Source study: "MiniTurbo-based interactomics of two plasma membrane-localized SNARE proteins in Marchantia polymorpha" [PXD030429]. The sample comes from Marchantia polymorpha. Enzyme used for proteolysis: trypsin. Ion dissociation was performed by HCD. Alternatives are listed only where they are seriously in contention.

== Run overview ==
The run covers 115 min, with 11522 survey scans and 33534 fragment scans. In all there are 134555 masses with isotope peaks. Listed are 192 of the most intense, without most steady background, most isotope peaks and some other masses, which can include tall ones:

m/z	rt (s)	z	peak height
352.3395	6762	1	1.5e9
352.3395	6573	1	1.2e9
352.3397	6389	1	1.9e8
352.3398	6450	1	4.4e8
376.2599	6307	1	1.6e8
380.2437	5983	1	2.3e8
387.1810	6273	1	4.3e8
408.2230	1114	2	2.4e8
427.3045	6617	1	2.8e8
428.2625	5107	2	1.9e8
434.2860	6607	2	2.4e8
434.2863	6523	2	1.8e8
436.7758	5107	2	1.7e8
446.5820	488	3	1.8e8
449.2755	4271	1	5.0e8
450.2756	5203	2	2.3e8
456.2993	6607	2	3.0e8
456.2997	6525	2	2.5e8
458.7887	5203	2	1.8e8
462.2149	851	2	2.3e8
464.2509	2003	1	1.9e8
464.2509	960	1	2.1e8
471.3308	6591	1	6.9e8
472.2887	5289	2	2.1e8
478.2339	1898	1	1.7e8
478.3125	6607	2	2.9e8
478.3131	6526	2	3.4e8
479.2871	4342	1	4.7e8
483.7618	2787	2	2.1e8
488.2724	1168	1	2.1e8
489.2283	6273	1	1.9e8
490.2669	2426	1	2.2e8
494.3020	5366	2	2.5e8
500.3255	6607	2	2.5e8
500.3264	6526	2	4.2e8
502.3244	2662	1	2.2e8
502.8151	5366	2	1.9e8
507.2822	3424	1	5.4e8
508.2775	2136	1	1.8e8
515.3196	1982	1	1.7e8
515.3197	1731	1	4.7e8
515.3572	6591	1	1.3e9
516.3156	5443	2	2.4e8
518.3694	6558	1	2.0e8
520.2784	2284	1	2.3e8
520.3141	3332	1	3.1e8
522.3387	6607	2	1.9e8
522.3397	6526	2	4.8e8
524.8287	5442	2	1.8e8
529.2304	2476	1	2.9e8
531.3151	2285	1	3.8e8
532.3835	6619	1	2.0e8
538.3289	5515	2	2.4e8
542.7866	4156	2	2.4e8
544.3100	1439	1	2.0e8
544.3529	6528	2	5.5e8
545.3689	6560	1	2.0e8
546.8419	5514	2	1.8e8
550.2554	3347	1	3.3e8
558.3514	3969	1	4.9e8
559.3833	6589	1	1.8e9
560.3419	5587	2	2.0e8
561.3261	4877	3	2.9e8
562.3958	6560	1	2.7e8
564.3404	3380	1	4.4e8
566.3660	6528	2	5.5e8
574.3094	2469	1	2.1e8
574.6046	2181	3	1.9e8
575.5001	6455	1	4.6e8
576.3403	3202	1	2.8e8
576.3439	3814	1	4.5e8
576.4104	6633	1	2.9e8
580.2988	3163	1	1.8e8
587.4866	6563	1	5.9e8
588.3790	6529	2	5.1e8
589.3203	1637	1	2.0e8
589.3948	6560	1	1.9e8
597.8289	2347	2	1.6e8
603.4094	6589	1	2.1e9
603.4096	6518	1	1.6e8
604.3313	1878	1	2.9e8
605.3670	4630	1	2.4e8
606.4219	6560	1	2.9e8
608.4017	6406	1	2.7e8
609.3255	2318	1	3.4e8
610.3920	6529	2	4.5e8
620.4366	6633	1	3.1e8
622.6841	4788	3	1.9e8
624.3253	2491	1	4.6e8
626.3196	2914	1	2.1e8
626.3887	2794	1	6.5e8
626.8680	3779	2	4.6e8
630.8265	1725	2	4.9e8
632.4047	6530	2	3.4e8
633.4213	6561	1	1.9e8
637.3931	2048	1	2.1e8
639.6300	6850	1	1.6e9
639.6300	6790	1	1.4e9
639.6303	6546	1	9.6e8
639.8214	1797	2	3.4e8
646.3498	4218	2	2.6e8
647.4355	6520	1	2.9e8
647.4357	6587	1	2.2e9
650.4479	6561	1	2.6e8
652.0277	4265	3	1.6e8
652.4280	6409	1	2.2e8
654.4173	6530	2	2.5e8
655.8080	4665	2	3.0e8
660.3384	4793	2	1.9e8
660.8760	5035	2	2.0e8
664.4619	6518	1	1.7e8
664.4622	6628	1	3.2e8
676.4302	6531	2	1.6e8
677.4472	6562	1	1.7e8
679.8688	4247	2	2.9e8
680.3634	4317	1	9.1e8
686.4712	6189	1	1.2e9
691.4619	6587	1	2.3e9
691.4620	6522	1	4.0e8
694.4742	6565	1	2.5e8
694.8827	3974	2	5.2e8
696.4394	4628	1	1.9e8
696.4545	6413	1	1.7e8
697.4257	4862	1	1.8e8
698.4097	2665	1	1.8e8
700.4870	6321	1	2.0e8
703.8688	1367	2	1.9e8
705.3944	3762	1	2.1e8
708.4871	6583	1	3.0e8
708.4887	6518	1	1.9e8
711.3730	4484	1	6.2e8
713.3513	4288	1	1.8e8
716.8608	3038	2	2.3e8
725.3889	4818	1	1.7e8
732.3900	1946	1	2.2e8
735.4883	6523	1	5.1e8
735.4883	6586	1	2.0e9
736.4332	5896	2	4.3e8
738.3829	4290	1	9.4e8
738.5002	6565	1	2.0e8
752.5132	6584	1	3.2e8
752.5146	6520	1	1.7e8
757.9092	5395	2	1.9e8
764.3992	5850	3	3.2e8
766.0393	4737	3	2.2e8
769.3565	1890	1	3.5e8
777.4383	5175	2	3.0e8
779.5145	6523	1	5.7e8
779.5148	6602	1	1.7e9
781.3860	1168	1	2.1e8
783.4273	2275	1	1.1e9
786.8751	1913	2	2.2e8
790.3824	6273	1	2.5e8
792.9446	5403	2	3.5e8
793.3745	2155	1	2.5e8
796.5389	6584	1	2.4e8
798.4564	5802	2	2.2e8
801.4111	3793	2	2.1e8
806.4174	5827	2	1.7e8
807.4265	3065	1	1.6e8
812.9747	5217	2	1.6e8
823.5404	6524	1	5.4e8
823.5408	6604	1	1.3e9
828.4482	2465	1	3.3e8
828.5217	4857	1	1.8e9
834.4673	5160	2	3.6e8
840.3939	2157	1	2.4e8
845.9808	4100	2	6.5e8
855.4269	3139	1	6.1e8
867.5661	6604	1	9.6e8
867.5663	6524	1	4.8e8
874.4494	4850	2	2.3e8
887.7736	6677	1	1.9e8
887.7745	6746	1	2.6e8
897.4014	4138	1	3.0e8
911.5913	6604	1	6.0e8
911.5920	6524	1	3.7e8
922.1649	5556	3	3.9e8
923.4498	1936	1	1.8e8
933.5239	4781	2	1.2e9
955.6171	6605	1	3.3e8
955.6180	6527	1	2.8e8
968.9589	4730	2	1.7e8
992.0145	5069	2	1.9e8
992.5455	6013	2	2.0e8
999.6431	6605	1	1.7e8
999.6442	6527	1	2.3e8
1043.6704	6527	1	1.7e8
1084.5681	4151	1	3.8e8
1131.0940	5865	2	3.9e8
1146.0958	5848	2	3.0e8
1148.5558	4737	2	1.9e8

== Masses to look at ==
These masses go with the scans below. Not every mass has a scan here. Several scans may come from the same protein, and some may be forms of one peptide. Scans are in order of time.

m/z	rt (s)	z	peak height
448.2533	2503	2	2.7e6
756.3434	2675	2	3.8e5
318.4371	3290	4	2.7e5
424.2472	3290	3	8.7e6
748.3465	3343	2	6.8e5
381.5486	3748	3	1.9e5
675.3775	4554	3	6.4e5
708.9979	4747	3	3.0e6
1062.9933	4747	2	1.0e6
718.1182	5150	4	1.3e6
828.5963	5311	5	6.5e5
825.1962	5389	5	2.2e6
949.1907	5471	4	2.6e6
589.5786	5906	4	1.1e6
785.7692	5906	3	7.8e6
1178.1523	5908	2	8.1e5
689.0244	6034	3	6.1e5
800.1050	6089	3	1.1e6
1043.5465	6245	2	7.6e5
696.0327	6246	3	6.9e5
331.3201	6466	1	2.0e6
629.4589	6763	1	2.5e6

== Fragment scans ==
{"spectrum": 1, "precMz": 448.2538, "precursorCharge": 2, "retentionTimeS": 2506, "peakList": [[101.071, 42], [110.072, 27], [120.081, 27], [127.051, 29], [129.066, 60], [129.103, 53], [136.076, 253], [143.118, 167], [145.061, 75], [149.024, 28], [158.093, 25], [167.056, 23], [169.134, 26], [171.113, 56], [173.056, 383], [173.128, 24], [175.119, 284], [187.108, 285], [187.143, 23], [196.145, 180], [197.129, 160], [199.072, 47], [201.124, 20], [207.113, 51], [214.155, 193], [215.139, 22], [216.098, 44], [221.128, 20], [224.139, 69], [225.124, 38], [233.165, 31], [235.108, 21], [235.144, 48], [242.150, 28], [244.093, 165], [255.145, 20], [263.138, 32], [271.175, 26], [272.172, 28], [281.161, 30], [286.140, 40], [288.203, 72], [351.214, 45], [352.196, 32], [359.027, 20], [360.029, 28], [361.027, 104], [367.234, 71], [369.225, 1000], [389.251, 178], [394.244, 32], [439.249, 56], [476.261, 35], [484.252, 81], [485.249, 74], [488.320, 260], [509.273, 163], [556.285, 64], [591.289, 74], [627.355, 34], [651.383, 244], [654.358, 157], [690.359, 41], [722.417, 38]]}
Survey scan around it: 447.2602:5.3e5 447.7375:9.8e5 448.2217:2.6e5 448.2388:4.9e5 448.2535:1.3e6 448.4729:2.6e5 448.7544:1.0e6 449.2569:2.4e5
Rank 1: QIGIDPPR
Est. probability: 99%
Ions assigned: 101.071 is a1+; 158.093 is y1-NH3+; 175.119 is y1+; 214.155 is a2+; 224.139 is b2-H2O+; 225.124 is b2-NH3+; 242.150 is b2+; 255.145 is y2-NH3+; 271.175 is a3+; 272.172 is y2+; 281.161 is b3-H2O+; 286.140 is int. GID; 351.214 is y3-H2O+; 352.196 is y3-NH3+; 369.225 is y3+; 394.244 is b4-H2O+; 439.249 is prec-H2O++; 484.252 is y4+; 509.273 is b5-H2O+; 654.358 is y6+

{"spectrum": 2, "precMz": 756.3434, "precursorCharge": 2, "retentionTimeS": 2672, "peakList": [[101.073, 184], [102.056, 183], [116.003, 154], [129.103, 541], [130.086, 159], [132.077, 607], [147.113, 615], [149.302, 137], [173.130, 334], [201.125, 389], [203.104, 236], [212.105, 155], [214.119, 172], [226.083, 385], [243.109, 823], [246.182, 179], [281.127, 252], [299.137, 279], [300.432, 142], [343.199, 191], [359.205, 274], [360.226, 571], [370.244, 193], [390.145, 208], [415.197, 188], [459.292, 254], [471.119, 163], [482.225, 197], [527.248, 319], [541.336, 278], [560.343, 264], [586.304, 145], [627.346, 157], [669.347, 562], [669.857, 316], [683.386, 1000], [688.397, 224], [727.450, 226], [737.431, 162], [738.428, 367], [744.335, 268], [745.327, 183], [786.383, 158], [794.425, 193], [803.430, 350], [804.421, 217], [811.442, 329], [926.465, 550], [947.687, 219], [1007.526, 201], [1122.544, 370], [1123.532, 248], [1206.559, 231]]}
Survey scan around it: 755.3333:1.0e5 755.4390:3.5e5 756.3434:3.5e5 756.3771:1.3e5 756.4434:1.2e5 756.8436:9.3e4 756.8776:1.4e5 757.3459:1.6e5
Rank 1: NQM[Oxidation]DGFDQTVNVK
Est. probability: 99%
Ions assigned: 101.073 is imm Q; 129.103 is y1-H2O+; 130.086 is y1-NH3+; 147.113 is y1+; 226.083 is b2-NH3+; 243.109 is b2+; 246.182 is y2+; 343.199 is y3-NH3+; 360.226 is y3+; 390.145 is b3+; 459.292 is y4+; 560.343 is y5+; 688.397 is y6+; 803.430 is y7+; 1007.526 is y9+; 1122.544 is y10+

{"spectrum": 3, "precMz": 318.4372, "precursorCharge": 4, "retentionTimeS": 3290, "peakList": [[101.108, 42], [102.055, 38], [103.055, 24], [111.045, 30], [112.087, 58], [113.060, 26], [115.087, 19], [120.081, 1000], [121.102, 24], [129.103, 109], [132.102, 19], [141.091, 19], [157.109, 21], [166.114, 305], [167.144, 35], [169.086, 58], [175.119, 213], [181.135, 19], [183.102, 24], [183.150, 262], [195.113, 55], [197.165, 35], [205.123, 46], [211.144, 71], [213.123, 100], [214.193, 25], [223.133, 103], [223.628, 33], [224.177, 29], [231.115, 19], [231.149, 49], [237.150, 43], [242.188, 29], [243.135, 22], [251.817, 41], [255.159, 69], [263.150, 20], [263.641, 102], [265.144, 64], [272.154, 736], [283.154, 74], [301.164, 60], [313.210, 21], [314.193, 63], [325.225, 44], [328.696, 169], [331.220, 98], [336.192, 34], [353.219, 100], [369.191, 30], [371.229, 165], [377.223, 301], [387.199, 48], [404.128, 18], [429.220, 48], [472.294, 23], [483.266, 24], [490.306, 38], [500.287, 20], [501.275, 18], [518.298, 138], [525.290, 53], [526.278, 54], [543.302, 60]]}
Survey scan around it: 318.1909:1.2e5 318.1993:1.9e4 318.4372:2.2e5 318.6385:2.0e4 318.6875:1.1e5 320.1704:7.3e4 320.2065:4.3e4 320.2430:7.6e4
Rank 1: KIEFPLPDRR
Est. probability: 99%
Ions assigned: 101.108 is a1+; 102.055 is imm E; 112.087 is imm R-NH3; 120.081 is imm F; 157.109 is y1-H2O+; 166.114 is y2++; 175.119 is y1+; 183.150 is int. PL-CO; 211.144 is int. PL; 214.193 is a2+; 223.628 is y3++; 224.177 is b2-H2O+; 242.188 is b2+; 243.135 is int. IE; 251.817 is y6+++; 263.150 is y4-H2O++; 263.641 is y4-NH3++; 272.154 is y4++; 313.210 is y2-H2O+; 314.193 is y2-NH3+; 328.696 is y5++; 331.220 is y2+; 353.219 is b3-H2O+; 369.191 is int. PDR; 371.229 is b3+; 377.223 is y6++; 429.220 is y3-NH3+; 490.306 is a4+; 500.287 is b4-H2O+; 501.275 is b4-NH3+; 518.298 is b4+; 525.290 is y4-H2O+; 526.278 is y4-NH3+; 543.302 is y4+

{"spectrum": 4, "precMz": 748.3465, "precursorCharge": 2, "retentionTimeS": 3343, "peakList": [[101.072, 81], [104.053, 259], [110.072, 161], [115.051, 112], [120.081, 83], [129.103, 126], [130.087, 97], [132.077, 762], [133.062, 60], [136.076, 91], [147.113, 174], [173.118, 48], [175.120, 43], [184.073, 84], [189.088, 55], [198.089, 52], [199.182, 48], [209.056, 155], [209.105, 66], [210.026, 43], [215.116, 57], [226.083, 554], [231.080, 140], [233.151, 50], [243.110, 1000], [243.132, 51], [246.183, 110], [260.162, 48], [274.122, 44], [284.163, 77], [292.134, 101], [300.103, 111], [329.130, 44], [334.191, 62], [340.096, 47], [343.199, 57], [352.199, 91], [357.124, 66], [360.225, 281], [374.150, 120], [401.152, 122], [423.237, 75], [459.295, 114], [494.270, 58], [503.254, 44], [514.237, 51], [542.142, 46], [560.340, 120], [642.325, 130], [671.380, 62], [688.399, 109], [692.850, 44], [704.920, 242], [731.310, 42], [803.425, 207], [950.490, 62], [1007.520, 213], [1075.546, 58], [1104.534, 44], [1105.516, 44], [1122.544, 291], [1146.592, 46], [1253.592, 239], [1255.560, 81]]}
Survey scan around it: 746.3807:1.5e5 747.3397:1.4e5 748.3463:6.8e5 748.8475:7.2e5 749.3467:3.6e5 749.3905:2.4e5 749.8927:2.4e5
Against scan 2, the neutral mass is about 15.99 Da lighter. The peaks in common include scan 2's y2+, y3+, y4+, y5+, y6+, y7+, y9+ and y10+. Moved by the same mass: that scan's b3+ to 374.150.
Rank 1: NQMDGFDQTVNVK
Est. probability: 99%
Ions assigned: 101.072 is imm Q; 104.053 is imm M; 120.081 is imm F; 129.103 is y1-H2O+; 130.087 is y1-NH3+; 147.113 is y1+; 215.116 is a2+; 226.083 is b2-NH3+; 243.110 is b2+; 246.183 is y2+; 343.199 is y3-NH3+; 357.124 is b3-NH3+; 360.225 is y3+; 374.150 is b3+; 459.295 is y4+; 560.340 is y5+; 671.380 is y6-NH3+; 688.399 is y6+; 803.425 is y7+; 950.490 is y8+; 1007.520 is y9+; 1104.534 is y10-H2O+; 1105.516 is y10-NH3+; 1122.544 is y10+; 1253.592 is y11+

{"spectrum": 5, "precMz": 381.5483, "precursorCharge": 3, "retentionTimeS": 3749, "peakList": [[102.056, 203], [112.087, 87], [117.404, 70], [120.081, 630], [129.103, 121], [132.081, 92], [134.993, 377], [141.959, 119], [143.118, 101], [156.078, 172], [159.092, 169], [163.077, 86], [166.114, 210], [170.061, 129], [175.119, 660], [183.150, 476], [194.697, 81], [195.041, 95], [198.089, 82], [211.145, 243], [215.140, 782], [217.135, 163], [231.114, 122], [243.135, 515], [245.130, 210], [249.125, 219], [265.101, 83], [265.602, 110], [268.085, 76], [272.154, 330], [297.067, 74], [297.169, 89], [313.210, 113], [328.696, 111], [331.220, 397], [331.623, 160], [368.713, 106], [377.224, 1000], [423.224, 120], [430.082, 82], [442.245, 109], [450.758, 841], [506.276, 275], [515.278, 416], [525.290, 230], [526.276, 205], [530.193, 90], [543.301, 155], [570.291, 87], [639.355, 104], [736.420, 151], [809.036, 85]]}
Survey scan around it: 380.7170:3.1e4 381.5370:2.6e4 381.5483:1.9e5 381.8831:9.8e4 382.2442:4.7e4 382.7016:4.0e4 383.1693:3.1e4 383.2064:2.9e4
Relative to scan 3, this peptide measures about 128.10 Da lighter. Shared peaks include that scan's y1+, y2+, y2++, y4+, y4++, y5++ and y6++. Moved by the same mass: scan 3's b3+ to 243.135 (b2+ here).
Rank 1: IEFPLPDRR
Est. probability: 99%
Ions assigned: 102.056 is imm E; 112.087 is imm R-NH3; 120.081 is imm F; 166.114 is y2++; 175.119 is y1+; 183.150 is int. PL-CO; 211.145 is int. PL; 215.140 is a2+; 217.135 is int. FP-CO; 243.135 is b2+; 245.130 is int. FP; 272.154 is y4++; 313.210 is y2-H2O+; 328.696 is y5++; 331.220 is y2+; 368.713 is y6-NH3++; 377.224 is y6++; 423.224 is int. PLPD; 442.245 is y7-NH3++; 450.758 is y7++; 506.276 is y8-H2O++; 515.278 is y8++; 525.290 is y4-H2O+; 526.276 is y4-NH3+; 543.301 is y4+; 639.355 is y5-NH3+

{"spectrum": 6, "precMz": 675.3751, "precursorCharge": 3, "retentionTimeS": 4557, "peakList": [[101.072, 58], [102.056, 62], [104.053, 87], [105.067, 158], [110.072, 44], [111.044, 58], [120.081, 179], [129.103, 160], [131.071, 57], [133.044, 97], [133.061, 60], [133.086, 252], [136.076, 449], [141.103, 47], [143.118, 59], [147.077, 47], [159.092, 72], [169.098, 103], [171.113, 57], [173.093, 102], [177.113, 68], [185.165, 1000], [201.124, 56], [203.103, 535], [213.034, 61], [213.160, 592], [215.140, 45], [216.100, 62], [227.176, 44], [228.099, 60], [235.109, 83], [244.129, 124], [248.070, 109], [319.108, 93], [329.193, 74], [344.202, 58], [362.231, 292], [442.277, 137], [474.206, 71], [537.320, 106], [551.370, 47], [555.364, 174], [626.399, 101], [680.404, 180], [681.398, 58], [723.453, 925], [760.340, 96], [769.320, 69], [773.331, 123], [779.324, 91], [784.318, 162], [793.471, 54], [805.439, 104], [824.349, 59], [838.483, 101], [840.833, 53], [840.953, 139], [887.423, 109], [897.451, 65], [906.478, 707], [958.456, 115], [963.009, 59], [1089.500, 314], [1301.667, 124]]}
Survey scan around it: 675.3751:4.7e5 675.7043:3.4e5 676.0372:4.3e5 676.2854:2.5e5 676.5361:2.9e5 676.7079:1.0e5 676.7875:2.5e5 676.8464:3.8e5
Rank 1: VIMATNRADTLDPALLRPG
Est. probability: 90%
Ions assigned: 104.053 is imm M; 141.103 is int. PA-CO; 169.098 is int. PA; 173.093 is y2+; 185.165 is a2+; 213.160 is b2+; 215.140 is int. TL; 216.100 is int. TN; 227.176 is int. LL; 329.193 is y3+; 344.202 is b3+; 362.231 is y7++; 442.277 is y4+; 551.370 is int. PALLR; 555.364 is y5+; 626.399 is y6+; 723.453 is y7+; 805.439 is y15++; 838.483 is y8+; 840.953 is y16++; 906.478 is y17++; 963.009 is y18++; 1301.667 is b12+

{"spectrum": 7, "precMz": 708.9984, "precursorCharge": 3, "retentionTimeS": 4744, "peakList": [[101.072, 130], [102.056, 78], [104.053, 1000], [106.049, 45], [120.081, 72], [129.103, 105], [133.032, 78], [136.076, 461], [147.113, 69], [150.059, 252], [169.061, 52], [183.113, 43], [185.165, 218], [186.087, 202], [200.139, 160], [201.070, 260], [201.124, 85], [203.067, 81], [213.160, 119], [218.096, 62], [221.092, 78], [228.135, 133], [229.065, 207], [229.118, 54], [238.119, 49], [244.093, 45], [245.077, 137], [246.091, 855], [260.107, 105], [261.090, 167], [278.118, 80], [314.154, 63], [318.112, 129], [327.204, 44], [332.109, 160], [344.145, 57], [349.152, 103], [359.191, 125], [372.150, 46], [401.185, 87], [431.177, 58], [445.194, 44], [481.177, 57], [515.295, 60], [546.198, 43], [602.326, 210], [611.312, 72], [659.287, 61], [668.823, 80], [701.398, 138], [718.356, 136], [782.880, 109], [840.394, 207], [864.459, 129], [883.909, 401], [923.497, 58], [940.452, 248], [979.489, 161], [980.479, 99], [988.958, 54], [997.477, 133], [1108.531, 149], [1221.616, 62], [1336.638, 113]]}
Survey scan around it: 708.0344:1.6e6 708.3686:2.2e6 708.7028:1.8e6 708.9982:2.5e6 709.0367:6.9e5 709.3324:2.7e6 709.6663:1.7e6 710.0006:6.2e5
Rank 1: MNLSDEVDLEDYVSRPDK
Est. probability: 99%
Ions assigned: 102.056 is imm E; 104.053 is imm M; 129.103 is y1-H2O+; 136.076 is imm Y; 147.113 is y1+; 183.113 is int. LS-H2O; 200.139 is int. NL-CO; 201.124 is int. LS; 203.067 is int. SD; 218.096 is a2+; 228.135 is int. NL; 229.065 is b2-NH3+; 229.118 is int. EV; 245.077 is int. DE; 246.091 is b2+; 332.109 is int. SDE; 344.145 is int. DEV; 359.191 is y3+; 431.177 is int. SDEV; 445.194 is int. LSDE; 515.295 is y4+; 602.326 is y5+; 611.312 is y10++; 668.823 is y11++; 701.398 is y6+; 718.356 is y12++; 782.880 is y13++; 840.394 is y14++; 864.459 is y7+; 883.909 is b15++; 940.452 is y16++; 979.489 is y8+; 988.958 is y17-NH3++; 997.477 is y17++; 1108.531 is y9+; 1221.616 is y10+; 1336.638 is y11+

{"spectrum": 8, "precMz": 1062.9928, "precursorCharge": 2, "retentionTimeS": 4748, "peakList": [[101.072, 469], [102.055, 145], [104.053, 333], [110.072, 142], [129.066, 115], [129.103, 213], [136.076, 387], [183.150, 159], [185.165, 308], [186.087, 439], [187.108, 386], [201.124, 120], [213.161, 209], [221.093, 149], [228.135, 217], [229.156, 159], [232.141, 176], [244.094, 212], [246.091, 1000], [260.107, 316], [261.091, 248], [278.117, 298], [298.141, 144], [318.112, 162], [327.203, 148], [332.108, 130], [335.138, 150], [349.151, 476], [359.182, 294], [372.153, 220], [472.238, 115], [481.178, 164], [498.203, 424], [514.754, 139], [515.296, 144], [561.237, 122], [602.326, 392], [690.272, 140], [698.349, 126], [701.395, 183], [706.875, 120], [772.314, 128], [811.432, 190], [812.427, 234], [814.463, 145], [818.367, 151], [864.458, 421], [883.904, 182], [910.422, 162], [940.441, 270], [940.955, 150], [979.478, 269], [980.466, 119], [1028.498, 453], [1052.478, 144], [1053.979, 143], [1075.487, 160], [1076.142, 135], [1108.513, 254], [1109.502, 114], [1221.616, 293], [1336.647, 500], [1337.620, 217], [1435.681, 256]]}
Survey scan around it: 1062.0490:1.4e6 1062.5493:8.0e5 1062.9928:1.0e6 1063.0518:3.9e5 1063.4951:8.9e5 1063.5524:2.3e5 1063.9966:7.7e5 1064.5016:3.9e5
The same neutral mass as scan 7, at another charge and at about the same time. The peaks in common include that scan's y5+, y6+, y7+, y8+, y9+, y10+, y11+ and y16++.
Rank 1: MNLSDEVDLEDYVSRPDK
Est. probability: 99%
Ions assigned: 102.055 is imm E; 104.053 is imm M; 129.103 is y1-H2O+; 136.076 is imm Y; 246.091 is b2+; 332.108 is int. SDE; 515.296 is y4+; 561.237 is b5+; 602.326 is y5+; 690.272 is b6+; 701.395 is y6+; 772.314 is b7-NH3+; 864.458 is y7+; 883.904 is b15++; 940.441 is y16++; 979.478 is y8+; 1053.979 is prec-H2O++; 1108.513 is y9+; 1221.616 is y10+; 1336.647 is y11+; 1435.681 is y12+

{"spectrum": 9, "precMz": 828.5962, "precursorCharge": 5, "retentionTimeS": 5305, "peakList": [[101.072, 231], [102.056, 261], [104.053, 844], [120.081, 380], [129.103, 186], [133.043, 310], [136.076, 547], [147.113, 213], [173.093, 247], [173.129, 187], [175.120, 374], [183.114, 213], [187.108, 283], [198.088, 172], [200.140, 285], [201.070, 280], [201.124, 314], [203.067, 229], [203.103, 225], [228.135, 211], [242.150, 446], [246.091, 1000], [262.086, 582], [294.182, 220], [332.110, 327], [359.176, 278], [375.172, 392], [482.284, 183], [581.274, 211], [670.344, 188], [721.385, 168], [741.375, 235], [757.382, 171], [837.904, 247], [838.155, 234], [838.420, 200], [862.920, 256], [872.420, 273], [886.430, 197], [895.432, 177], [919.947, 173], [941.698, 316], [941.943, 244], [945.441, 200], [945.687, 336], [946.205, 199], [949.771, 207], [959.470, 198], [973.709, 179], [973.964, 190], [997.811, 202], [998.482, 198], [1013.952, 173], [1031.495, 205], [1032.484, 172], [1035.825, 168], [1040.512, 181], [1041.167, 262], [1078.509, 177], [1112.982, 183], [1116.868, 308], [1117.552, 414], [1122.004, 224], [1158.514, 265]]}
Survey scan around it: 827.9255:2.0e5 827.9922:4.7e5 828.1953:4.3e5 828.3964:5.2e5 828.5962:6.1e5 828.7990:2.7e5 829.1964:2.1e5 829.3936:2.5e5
Rank 1: M[Oxidation]NLSDEVDLEDYVSRPDKISAAEISAIC[Carbamidomethyl]QEAGMHAVR via the M+3 peak
Est. probability: 60%
Ions assigned: 101.072 is imm Q; 102.056 is imm E; 104.053 is imm M; 133.043 is imm C(cam); 136.076 is imm Y; 175.120 is y1+; 198.088 is b2-CH4SO+; 262.086 is b2+; 332.110 is int. SDE; 375.172 is b3+; 482.284 is y4+; 670.344 is y6+; 741.375 is y7+; 862.920 is y16-H2O++; 941.943 is y18-H2O++; 998.482 is y9+; 1158.514 is y10+

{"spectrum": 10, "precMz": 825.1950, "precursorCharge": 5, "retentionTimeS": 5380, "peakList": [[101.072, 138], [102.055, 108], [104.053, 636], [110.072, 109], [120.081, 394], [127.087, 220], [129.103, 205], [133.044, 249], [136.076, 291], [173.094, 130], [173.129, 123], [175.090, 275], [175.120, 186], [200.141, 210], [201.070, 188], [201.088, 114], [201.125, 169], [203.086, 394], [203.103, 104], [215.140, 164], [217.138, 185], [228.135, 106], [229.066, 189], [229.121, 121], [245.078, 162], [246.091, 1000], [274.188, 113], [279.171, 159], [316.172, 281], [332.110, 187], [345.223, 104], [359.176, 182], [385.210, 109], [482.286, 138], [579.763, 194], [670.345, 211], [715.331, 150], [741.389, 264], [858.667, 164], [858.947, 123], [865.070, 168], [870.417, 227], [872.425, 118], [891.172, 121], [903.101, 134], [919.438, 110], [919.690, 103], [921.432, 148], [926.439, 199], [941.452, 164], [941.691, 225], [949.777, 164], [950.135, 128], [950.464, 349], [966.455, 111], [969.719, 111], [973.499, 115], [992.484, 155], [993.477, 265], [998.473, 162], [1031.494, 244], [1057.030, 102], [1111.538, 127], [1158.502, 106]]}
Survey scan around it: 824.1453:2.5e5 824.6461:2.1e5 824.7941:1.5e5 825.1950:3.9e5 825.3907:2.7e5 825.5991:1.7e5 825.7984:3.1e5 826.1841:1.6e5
Rank 1: MNLSDEVDLEDYVSRPDKISAAEISAIC[Carbamidomethyl]QEAGMHAVR via the M+2 peak
Est. probability: 90%
Ions assigned: 101.072 is imm Q; 102.055 is imm E; 104.053 is imm M; 110.072 is imm H; 133.044 is imm C(cam); 136.076 is imm Y; 175.120 is y1+; 229.066 is b2-NH3+; 246.091 is b2+; 274.188 is y2+; 332.110 is int. SDE; 345.223 is y3+; 359.176 is b3+; 385.210 is int. AAEI; 482.286 is y4+; 579.763 is y10++; 670.345 is y6+; 715.331 is y13++; 741.389 is y7+; 870.417 is y8+; 950.464 is b26+++; 998.473 is y9+; 1158.502 is y10+

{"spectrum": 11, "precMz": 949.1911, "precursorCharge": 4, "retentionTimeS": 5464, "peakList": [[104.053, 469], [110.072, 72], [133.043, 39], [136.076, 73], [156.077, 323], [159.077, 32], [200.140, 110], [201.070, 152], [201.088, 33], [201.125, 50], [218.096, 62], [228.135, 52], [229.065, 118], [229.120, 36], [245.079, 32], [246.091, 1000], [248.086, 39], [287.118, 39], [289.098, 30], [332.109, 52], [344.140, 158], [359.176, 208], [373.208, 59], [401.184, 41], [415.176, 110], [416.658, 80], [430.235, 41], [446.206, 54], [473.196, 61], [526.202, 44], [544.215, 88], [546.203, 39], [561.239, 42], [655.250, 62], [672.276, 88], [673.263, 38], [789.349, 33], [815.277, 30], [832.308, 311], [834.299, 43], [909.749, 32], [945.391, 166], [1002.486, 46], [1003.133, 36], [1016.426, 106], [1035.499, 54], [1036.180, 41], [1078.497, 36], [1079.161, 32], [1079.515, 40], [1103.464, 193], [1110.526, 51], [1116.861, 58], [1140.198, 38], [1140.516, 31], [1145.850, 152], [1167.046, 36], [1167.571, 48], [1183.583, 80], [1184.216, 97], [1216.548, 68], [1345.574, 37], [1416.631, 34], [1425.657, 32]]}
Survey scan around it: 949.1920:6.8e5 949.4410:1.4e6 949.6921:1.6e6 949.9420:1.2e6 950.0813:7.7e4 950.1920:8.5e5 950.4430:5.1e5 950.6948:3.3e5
Rank 1: MNLSDEVDLEDYVSRPDKISAAEISAIC[Carbamidomethyl]QEAGMH
Est. probability: 99%
Ions assigned: 104.053 is imm M; 110.072 is imm H; 133.043 is imm C(cam); 136.076 is imm Y; 156.077 is y1+; 159.077 is int. SA; 200.140 is int. NL-CO; 201.088 is int. AE; 201.125 is int. LS; 218.096 is a2+; 228.135 is int. NL; 229.065 is b2-NH3+; 229.120 is int. EV; 245.079 is int. DE; 246.091 is b2+; 287.118 is y2+; 289.098 is int. C[Carbamidomethyl]Q; 332.109 is int. SDE; 344.140 is y3+; 359.176 is b3+; 415.176 is y4+; 416.658 is y7++; 446.206 is b4+; 473.196 is y8++; 526.202 is y5-H2O+; 544.215 is y5+; 561.239 is b5+; 655.250 is y6-NH3+; 672.276 is y6+; 789.349 is b7+; 815.277 is y7-NH3+; 832.308 is y7+; 945.391 is y8+; 1002.486 is y27+++; 1016.426 is y9+; 1035.499 is y28+++; 1078.497 is y29+++; 1103.464 is y10+; 1110.526 is b19++; 1116.861 is y30+++; 1145.850 is y31+++; 1216.548 is y11+; 1345.574 is y12+; 1416.631 is y13+

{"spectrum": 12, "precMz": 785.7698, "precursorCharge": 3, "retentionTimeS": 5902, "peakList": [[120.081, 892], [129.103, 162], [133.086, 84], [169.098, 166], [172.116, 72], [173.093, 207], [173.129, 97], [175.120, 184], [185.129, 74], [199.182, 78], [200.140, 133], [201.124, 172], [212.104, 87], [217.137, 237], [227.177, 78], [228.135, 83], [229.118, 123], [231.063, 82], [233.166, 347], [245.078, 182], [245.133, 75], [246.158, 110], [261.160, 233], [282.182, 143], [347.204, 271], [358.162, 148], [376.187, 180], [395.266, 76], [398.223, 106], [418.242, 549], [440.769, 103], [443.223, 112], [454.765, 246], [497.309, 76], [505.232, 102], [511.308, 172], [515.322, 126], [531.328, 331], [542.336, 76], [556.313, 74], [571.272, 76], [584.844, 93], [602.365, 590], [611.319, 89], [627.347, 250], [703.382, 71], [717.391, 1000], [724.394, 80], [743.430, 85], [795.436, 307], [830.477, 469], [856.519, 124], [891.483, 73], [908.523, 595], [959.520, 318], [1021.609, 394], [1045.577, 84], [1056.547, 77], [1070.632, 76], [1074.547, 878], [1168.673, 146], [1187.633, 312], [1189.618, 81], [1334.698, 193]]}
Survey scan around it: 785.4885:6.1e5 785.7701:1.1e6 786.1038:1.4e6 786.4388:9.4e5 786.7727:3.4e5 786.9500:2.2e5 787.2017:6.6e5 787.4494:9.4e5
Rank 1: LAKENAPAIIFIDEIDAIATAR
Est. probability: 99%
Ions assigned: 120.081 is imm F; 169.098 is int. AP; 173.093 is int. AT; 175.120 is y1+; 185.129 is b2+; 199.182 is int. II-CO; 200.140 is int. AK; 201.124 is int. ID-CO; 227.177 is int. II; 229.118 is int. ID; 233.166 is int. IF-CO; 245.078 is int. DE; 246.158 is y2+; 261.160 is int. IF; 282.182 is int. PAI; 347.204 is y3+; 358.162 is int. IDE; 376.187 is int. FID; 395.266 is int. PAII; 398.223 is b8++; 418.242 is y4+; 454.765 is b9++; 505.232 is int. FIDE; 511.308 is b10++; 531.328 is y5+; 542.336 is int. PAIIF; 556.313 is b5+; 584.844 is b11++; 602.365 is y6+; 627.347 is b6+; 717.391 is y7+; 724.394 is b7+; 795.436 is b8+; 830.477 is y8+; 908.523 is b9+; 959.520 is y9+; 1021.609 is b10+; 1056.547 is y10-H2O+; 1074.547 is y10+; 1168.673 is b11+; 1187.633 is y11+; 1334.698 is y12+

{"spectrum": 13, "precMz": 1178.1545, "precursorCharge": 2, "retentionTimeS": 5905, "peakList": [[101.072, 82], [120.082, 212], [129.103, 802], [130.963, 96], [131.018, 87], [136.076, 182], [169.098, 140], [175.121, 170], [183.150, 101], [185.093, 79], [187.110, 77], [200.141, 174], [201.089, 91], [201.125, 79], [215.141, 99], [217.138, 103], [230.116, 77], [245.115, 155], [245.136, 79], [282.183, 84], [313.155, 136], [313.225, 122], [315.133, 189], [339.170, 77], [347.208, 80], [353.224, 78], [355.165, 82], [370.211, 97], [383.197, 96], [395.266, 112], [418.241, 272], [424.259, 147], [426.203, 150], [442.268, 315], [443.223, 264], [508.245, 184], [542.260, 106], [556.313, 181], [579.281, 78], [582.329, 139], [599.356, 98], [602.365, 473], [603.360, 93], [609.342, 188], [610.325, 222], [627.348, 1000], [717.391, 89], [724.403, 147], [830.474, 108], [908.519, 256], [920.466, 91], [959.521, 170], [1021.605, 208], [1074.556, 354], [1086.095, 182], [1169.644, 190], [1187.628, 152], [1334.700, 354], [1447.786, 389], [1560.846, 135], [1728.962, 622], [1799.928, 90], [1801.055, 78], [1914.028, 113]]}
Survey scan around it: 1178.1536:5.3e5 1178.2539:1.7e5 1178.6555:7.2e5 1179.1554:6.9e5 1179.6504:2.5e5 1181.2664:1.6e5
Same neutral mass as scan 12, in a different charge state and at about the same time. Recurring here: scan 12's y4+, y6+, y7+, y8+, y9+, y10+, y11+ and y12+.
Rank 1: LAKENAPAIIFIDEIDAIATAR
Est. probability: 99%
Ions assigned: 120.082 is imm F; 169.098 is int. AP; 175.121 is y1+; 200.141 is int. AK; 282.183 is int. PAI; 313.225 is b3+; 315.133 is int. ENA; 347.208 is y3+; 395.266 is int. PAII; 418.241 is y4+; 424.259 is b4-H2O+; 442.268 is b4+; 556.313 is b5+; 599.356 is a6+; 602.365 is y6+; 609.342 is b6-H2O+; 610.325 is b6-NH3+; 627.348 is b6+; 717.391 is y7+; 724.403 is b7+; 830.474 is y8+; 908.519 is b9+; 959.521 is y9+; 1021.605 is b10+; 1074.556 is y10+; 1086.095 is y20++; 1169.644 is prec-NH3++; 1187.628 is y11+; 1334.700 is y12+; 1447.786 is y13+; 1728.962 is y16+; 1914.028 is y18+

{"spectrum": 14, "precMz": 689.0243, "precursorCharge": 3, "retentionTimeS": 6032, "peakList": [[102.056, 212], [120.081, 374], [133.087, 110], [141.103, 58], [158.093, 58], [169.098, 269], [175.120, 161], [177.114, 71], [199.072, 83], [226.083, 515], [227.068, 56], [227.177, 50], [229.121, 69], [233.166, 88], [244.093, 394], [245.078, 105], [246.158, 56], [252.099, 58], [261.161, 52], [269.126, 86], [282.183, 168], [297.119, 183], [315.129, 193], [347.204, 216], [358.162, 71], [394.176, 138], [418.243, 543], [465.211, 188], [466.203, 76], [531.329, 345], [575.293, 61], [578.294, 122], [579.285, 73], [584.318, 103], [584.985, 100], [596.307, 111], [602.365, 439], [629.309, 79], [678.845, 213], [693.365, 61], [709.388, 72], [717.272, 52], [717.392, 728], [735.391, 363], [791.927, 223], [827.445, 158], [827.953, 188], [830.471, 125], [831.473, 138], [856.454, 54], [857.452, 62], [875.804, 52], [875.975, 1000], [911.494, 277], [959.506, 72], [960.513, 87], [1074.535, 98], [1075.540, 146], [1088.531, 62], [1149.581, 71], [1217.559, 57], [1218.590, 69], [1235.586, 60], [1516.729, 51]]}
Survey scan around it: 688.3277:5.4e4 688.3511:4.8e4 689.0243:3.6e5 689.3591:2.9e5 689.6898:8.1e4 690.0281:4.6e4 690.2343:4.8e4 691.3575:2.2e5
Relative to scan 12, this peptide measures about 290.24 Da lighter. The peaks in common include scan 12's y2+, y3+, y4+, y5+, y6+, y7+, y8+ and y9+.
Rank 1: ENAPAIIFIDEIDAIATAR plus a sodium ion in place of a proton (+21.982 Da), site not determined
Est. probability: 90%
Ions assigned: 102.056 is a1+; 120.081 is imm F; 141.103 is int. AP-CO; 158.093 is y1-NH3+; 169.098 is int. AP; 175.120 is y1+; 226.083 is b2-H2O+; 227.068 is b2-NH3+; 227.177 is int. II; 229.121 is int. ID; 233.166 is int. IF-CO; 244.093 is b2+; 246.158 is y2+; 261.161 is int. IF; 282.183 is int. PAI; 297.119 is b3-H2O+; 315.129 is b3+; 347.204 is y3+; 358.162 is int. EID; 394.176 is b4-H2O+; 418.243 is y4+; 465.211 is b5-H2O+; 466.203 is b5-NH3+; 531.329 is y5+; 578.294 is b6-H2O+; 579.285 is b6-NH3+; 584.318 is y16+++; 596.307 is b6+; 602.365 is y6+; 678.845 is y12++; 709.388 is b7+; 717.392 is y7+; 735.391 is y13++; 791.927 is y14++; 827.445 is y15++; 827.953 is y15++ isotope; 830.471 is y8+; 856.454 is b8+; 875.975 is y16++; 911.494 is y17++; 959.506 is y9+; 960.513 is y9+ isotope; 1088.531 is b10-H2O+; 1217.559 is b11-H2O+; 1235.586 is b11+; 1516.729 is b14-H2O+

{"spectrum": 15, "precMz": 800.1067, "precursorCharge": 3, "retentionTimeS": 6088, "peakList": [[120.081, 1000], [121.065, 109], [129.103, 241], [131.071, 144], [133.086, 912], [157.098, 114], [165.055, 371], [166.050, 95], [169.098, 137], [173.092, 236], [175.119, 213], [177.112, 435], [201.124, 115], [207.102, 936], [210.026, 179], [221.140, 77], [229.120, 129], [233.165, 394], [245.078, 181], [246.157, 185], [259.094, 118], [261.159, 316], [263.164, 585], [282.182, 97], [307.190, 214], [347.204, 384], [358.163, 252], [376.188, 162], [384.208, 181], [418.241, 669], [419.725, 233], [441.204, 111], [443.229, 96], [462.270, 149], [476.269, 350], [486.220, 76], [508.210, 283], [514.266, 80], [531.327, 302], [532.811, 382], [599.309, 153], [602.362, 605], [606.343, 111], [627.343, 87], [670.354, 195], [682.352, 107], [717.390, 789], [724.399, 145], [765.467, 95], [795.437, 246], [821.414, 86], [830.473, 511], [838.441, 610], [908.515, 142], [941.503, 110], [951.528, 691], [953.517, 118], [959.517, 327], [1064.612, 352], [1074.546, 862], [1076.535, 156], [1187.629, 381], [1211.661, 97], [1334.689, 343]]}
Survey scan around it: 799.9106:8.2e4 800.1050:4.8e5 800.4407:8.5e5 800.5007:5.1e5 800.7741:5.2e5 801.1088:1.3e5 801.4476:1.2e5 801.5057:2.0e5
Compared with scan 13, this peptide measures about 43.00 Da heavier. Recurring here: scan 13's y4+, y6+, y7+, y8+, y9+, y10+, y11+ and y12+. Moved by the same mass: that scan's b6+ to 670.354, b9+ to 951.528, b10+ to 1064.612.
Rank 1: [Carbamyl]-LAKENAPAIIFIDEIDAIATAR
Est. probability: 80%
Ions assigned: 120.081 is imm F; 129.103 is a1+; 157.098 is b1+; 169.098 is int. AP; 173.092 is int. AT; 175.119 is y1+; 201.124 is int. ID-CO; 229.120 is int. ID; 233.165 is int. IF-CO; 245.078 is int. DE; 246.157 is y2+; 261.159 is int. IF; 282.182 is int. PAI; 347.204 is y3+; 358.163 is int. IDE; 376.188 is int. FID; 384.208 is b7++; 418.241 is y4+; 419.725 is b8++; 443.229 is int. AKEN; 476.269 is b9++; 531.327 is y5+; 532.811 is b10++; 602.362 is y6+; 606.343 is b11++; 670.354 is b6+; 717.390 is y7+; 724.399 is y13++; 821.414 is b8-NH3+; 830.473 is y8+; 838.441 is b8+; 941.503 is y9-H2O+; 951.528 is b9+; 959.517 is y9+; 1064.612 is b10+; 1074.546 is y10+; 1187.629 is y11+; 1334.689 is y12+

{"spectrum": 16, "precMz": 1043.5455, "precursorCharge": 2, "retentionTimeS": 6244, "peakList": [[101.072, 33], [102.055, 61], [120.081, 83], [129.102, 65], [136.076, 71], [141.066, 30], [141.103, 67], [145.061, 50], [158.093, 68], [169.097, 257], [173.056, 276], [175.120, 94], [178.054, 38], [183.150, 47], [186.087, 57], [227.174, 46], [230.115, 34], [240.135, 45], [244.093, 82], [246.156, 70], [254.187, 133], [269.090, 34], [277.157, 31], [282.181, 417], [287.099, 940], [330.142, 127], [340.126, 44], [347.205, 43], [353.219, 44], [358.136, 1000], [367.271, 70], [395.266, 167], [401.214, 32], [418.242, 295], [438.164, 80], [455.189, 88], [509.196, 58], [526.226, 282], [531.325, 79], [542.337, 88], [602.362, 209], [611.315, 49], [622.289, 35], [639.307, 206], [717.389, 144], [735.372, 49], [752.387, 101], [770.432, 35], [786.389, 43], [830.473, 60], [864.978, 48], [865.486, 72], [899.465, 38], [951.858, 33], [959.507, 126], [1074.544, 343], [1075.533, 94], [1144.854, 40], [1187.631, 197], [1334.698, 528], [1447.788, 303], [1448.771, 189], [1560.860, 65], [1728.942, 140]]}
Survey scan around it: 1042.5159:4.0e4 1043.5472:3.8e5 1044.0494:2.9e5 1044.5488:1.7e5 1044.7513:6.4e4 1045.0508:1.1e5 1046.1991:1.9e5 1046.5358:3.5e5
Compared with scan 14, the neutral mass is about 21.03 Da heavier. Shared peaks include that scan's y2+, y3+, y4+, y5+, y6+, y7+, y8+ and y9+.
Rank 1: [Carbamyl]-ENAPAIIFIDEIDAIATAR
Est. probability: 90%
Ions assigned: 102.055 is imm E; 120.081 is imm F; 141.103 is int. AP-CO; 145.061 is a1+; 158.093 is y1-NH3+; 169.097 is int. AP; 173.056 is b1+; 175.120 is y1+; 186.087 is int. NA; 227.174 is int. II; 240.135 is int. APA; 246.156 is y2+; 269.090 is b2-H2O+; 282.181 is int. PAI; 287.099 is b2+; 330.142 is a3+; 340.126 is b3-H2O+; 347.205 is y3+; 353.219 is int. APAI; 358.136 is b3+; 395.266 is int. PAII; 401.214 is y4-NH3+; 418.242 is y4+; 438.164 is b4-NH3+; 455.189 is b4+; 509.196 is b5-NH3+; 526.226 is b5+; 531.325 is y5+; 542.337 is int. PAIIF; 602.362 is y6+; 611.315 is a6+; 622.289 is b6-NH3+; 639.307 is b6+; 717.389 is y7+; 735.372 is b7-NH3+; 752.387 is b7+; 830.473 is y8+; 864.978 is y16++; 865.486 is y16++ isotope; 899.465 is b8+; 959.507 is y9+; 1074.544 is y10+; 1187.631 is y11+; 1334.698 is y12+; 1447.788 is y13+; 1560.860 is y14+; 1728.942 is y16+

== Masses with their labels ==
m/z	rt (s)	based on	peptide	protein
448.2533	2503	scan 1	QIGIDPPR	26S proteasome regulatory subunit 6B homolog (A0A176W110)
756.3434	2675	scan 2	NQM[Oxidation]DGFDQTVNVK	26S proteasome regulatory subunit 6B homolog (A0A176W110)
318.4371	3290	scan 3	KIEFPLPDRR	26S proteasome regulatory subunit 6B homolog (A0A176W110)
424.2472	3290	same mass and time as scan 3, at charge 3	KIEFPLPDRR	26S proteasome regulatory subunit 6B homolog (A0A176W110)
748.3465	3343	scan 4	NQMDGFDQTVNVK	26S proteasome regulatory subunit 6B homolog (A0A176W110)
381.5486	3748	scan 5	IEFPLPDRR	26S proteasome regulatory subunit 6B homolog (A0A176W110)
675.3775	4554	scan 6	VIMATNRADTLDPALLRPG	26S proteasome regulatory subunit 6B homolog (A0A176W110)
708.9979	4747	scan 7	MNLSDEVDLEDYVSRPDK	26S proteasome regulatory subunit 6B homolog (A0A176W110)
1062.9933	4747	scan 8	MNLSDEVDLEDYVSRPDK	26S proteasome regulatory subunit 6B homolog (A0A176W110)
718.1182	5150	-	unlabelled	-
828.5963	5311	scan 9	M[Oxidation]NLSDEVDLEDYVSRPDKISAAEISAIC[Carbamidomethyl]QEAGMHAVR via the M+3 peak (uncertain)	26S proteasome regulatory subunit 6B homolog (A0A176W110), if the peptide is right
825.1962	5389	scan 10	MNLSDEVDLEDYVSRPDKISAAEISAIC[Carbamidomethyl]QEAGMHAVR via the M+2 peak	26S proteasome regulatory subunit 6B homolog (A0A176W110)
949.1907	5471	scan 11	MNLSDEVDLEDYVSRPDKISAAEISAIC[Carbamidomethyl]QEAGMH	26S proteasome regulatory subunit 6B homolog (A0A176W110)
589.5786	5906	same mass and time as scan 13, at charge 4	LAKENAPAIIFIDEIDAIATAR	26S proteasome regulatory subunit 6B homolog (A0A176W110)
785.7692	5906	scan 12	LAKENAPAIIFIDEIDAIATAR	26S proteasome regulatory subunit 6B homolog (A0A176W110)
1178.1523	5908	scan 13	LAKENAPAIIFIDEIDAIATAR	26S proteasome regulatory subunit 6B homolog (A0A176W110)
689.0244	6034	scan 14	ENAPAIIFIDEIDAIATAR, carrying a sodium ion in place of a proton (+21.982 Da) at an undetermined site	26S proteasome regulatory subunit 6B homolog (A0A176W110)
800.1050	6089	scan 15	[Carbamyl]-LAKENAPAIIFIDEIDAIATAR (uncertain)	26S proteasome regulatory subunit 6B homolog (A0A176W110), if the peptide is right
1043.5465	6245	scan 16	[Carbamyl]-ENAPAIIFIDEIDAIATAR	26S proteasome regulatory subunit 6B homolog (A0A176W110)
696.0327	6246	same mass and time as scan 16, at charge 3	[Carbamyl]-ENAPAIIFIDEIDAIATAR	26S proteasome regulatory subunit 6B homolog (A0A176W110)
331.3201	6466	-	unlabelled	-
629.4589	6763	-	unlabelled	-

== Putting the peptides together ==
- Scans 1, 2, 3, 4, 5, 6, 7, 8, 10, 11, 12, 13, 14 and 16: 10 peptides of 26S proteasome regulatory subunit 6B homolog (AXG93_3310s1180, A0A176W110). These scans cover residues 190-197, 250-271, 291-322, 327-336 and 349-385 of its 415 residues. Scans 9 and 15 may belong here too.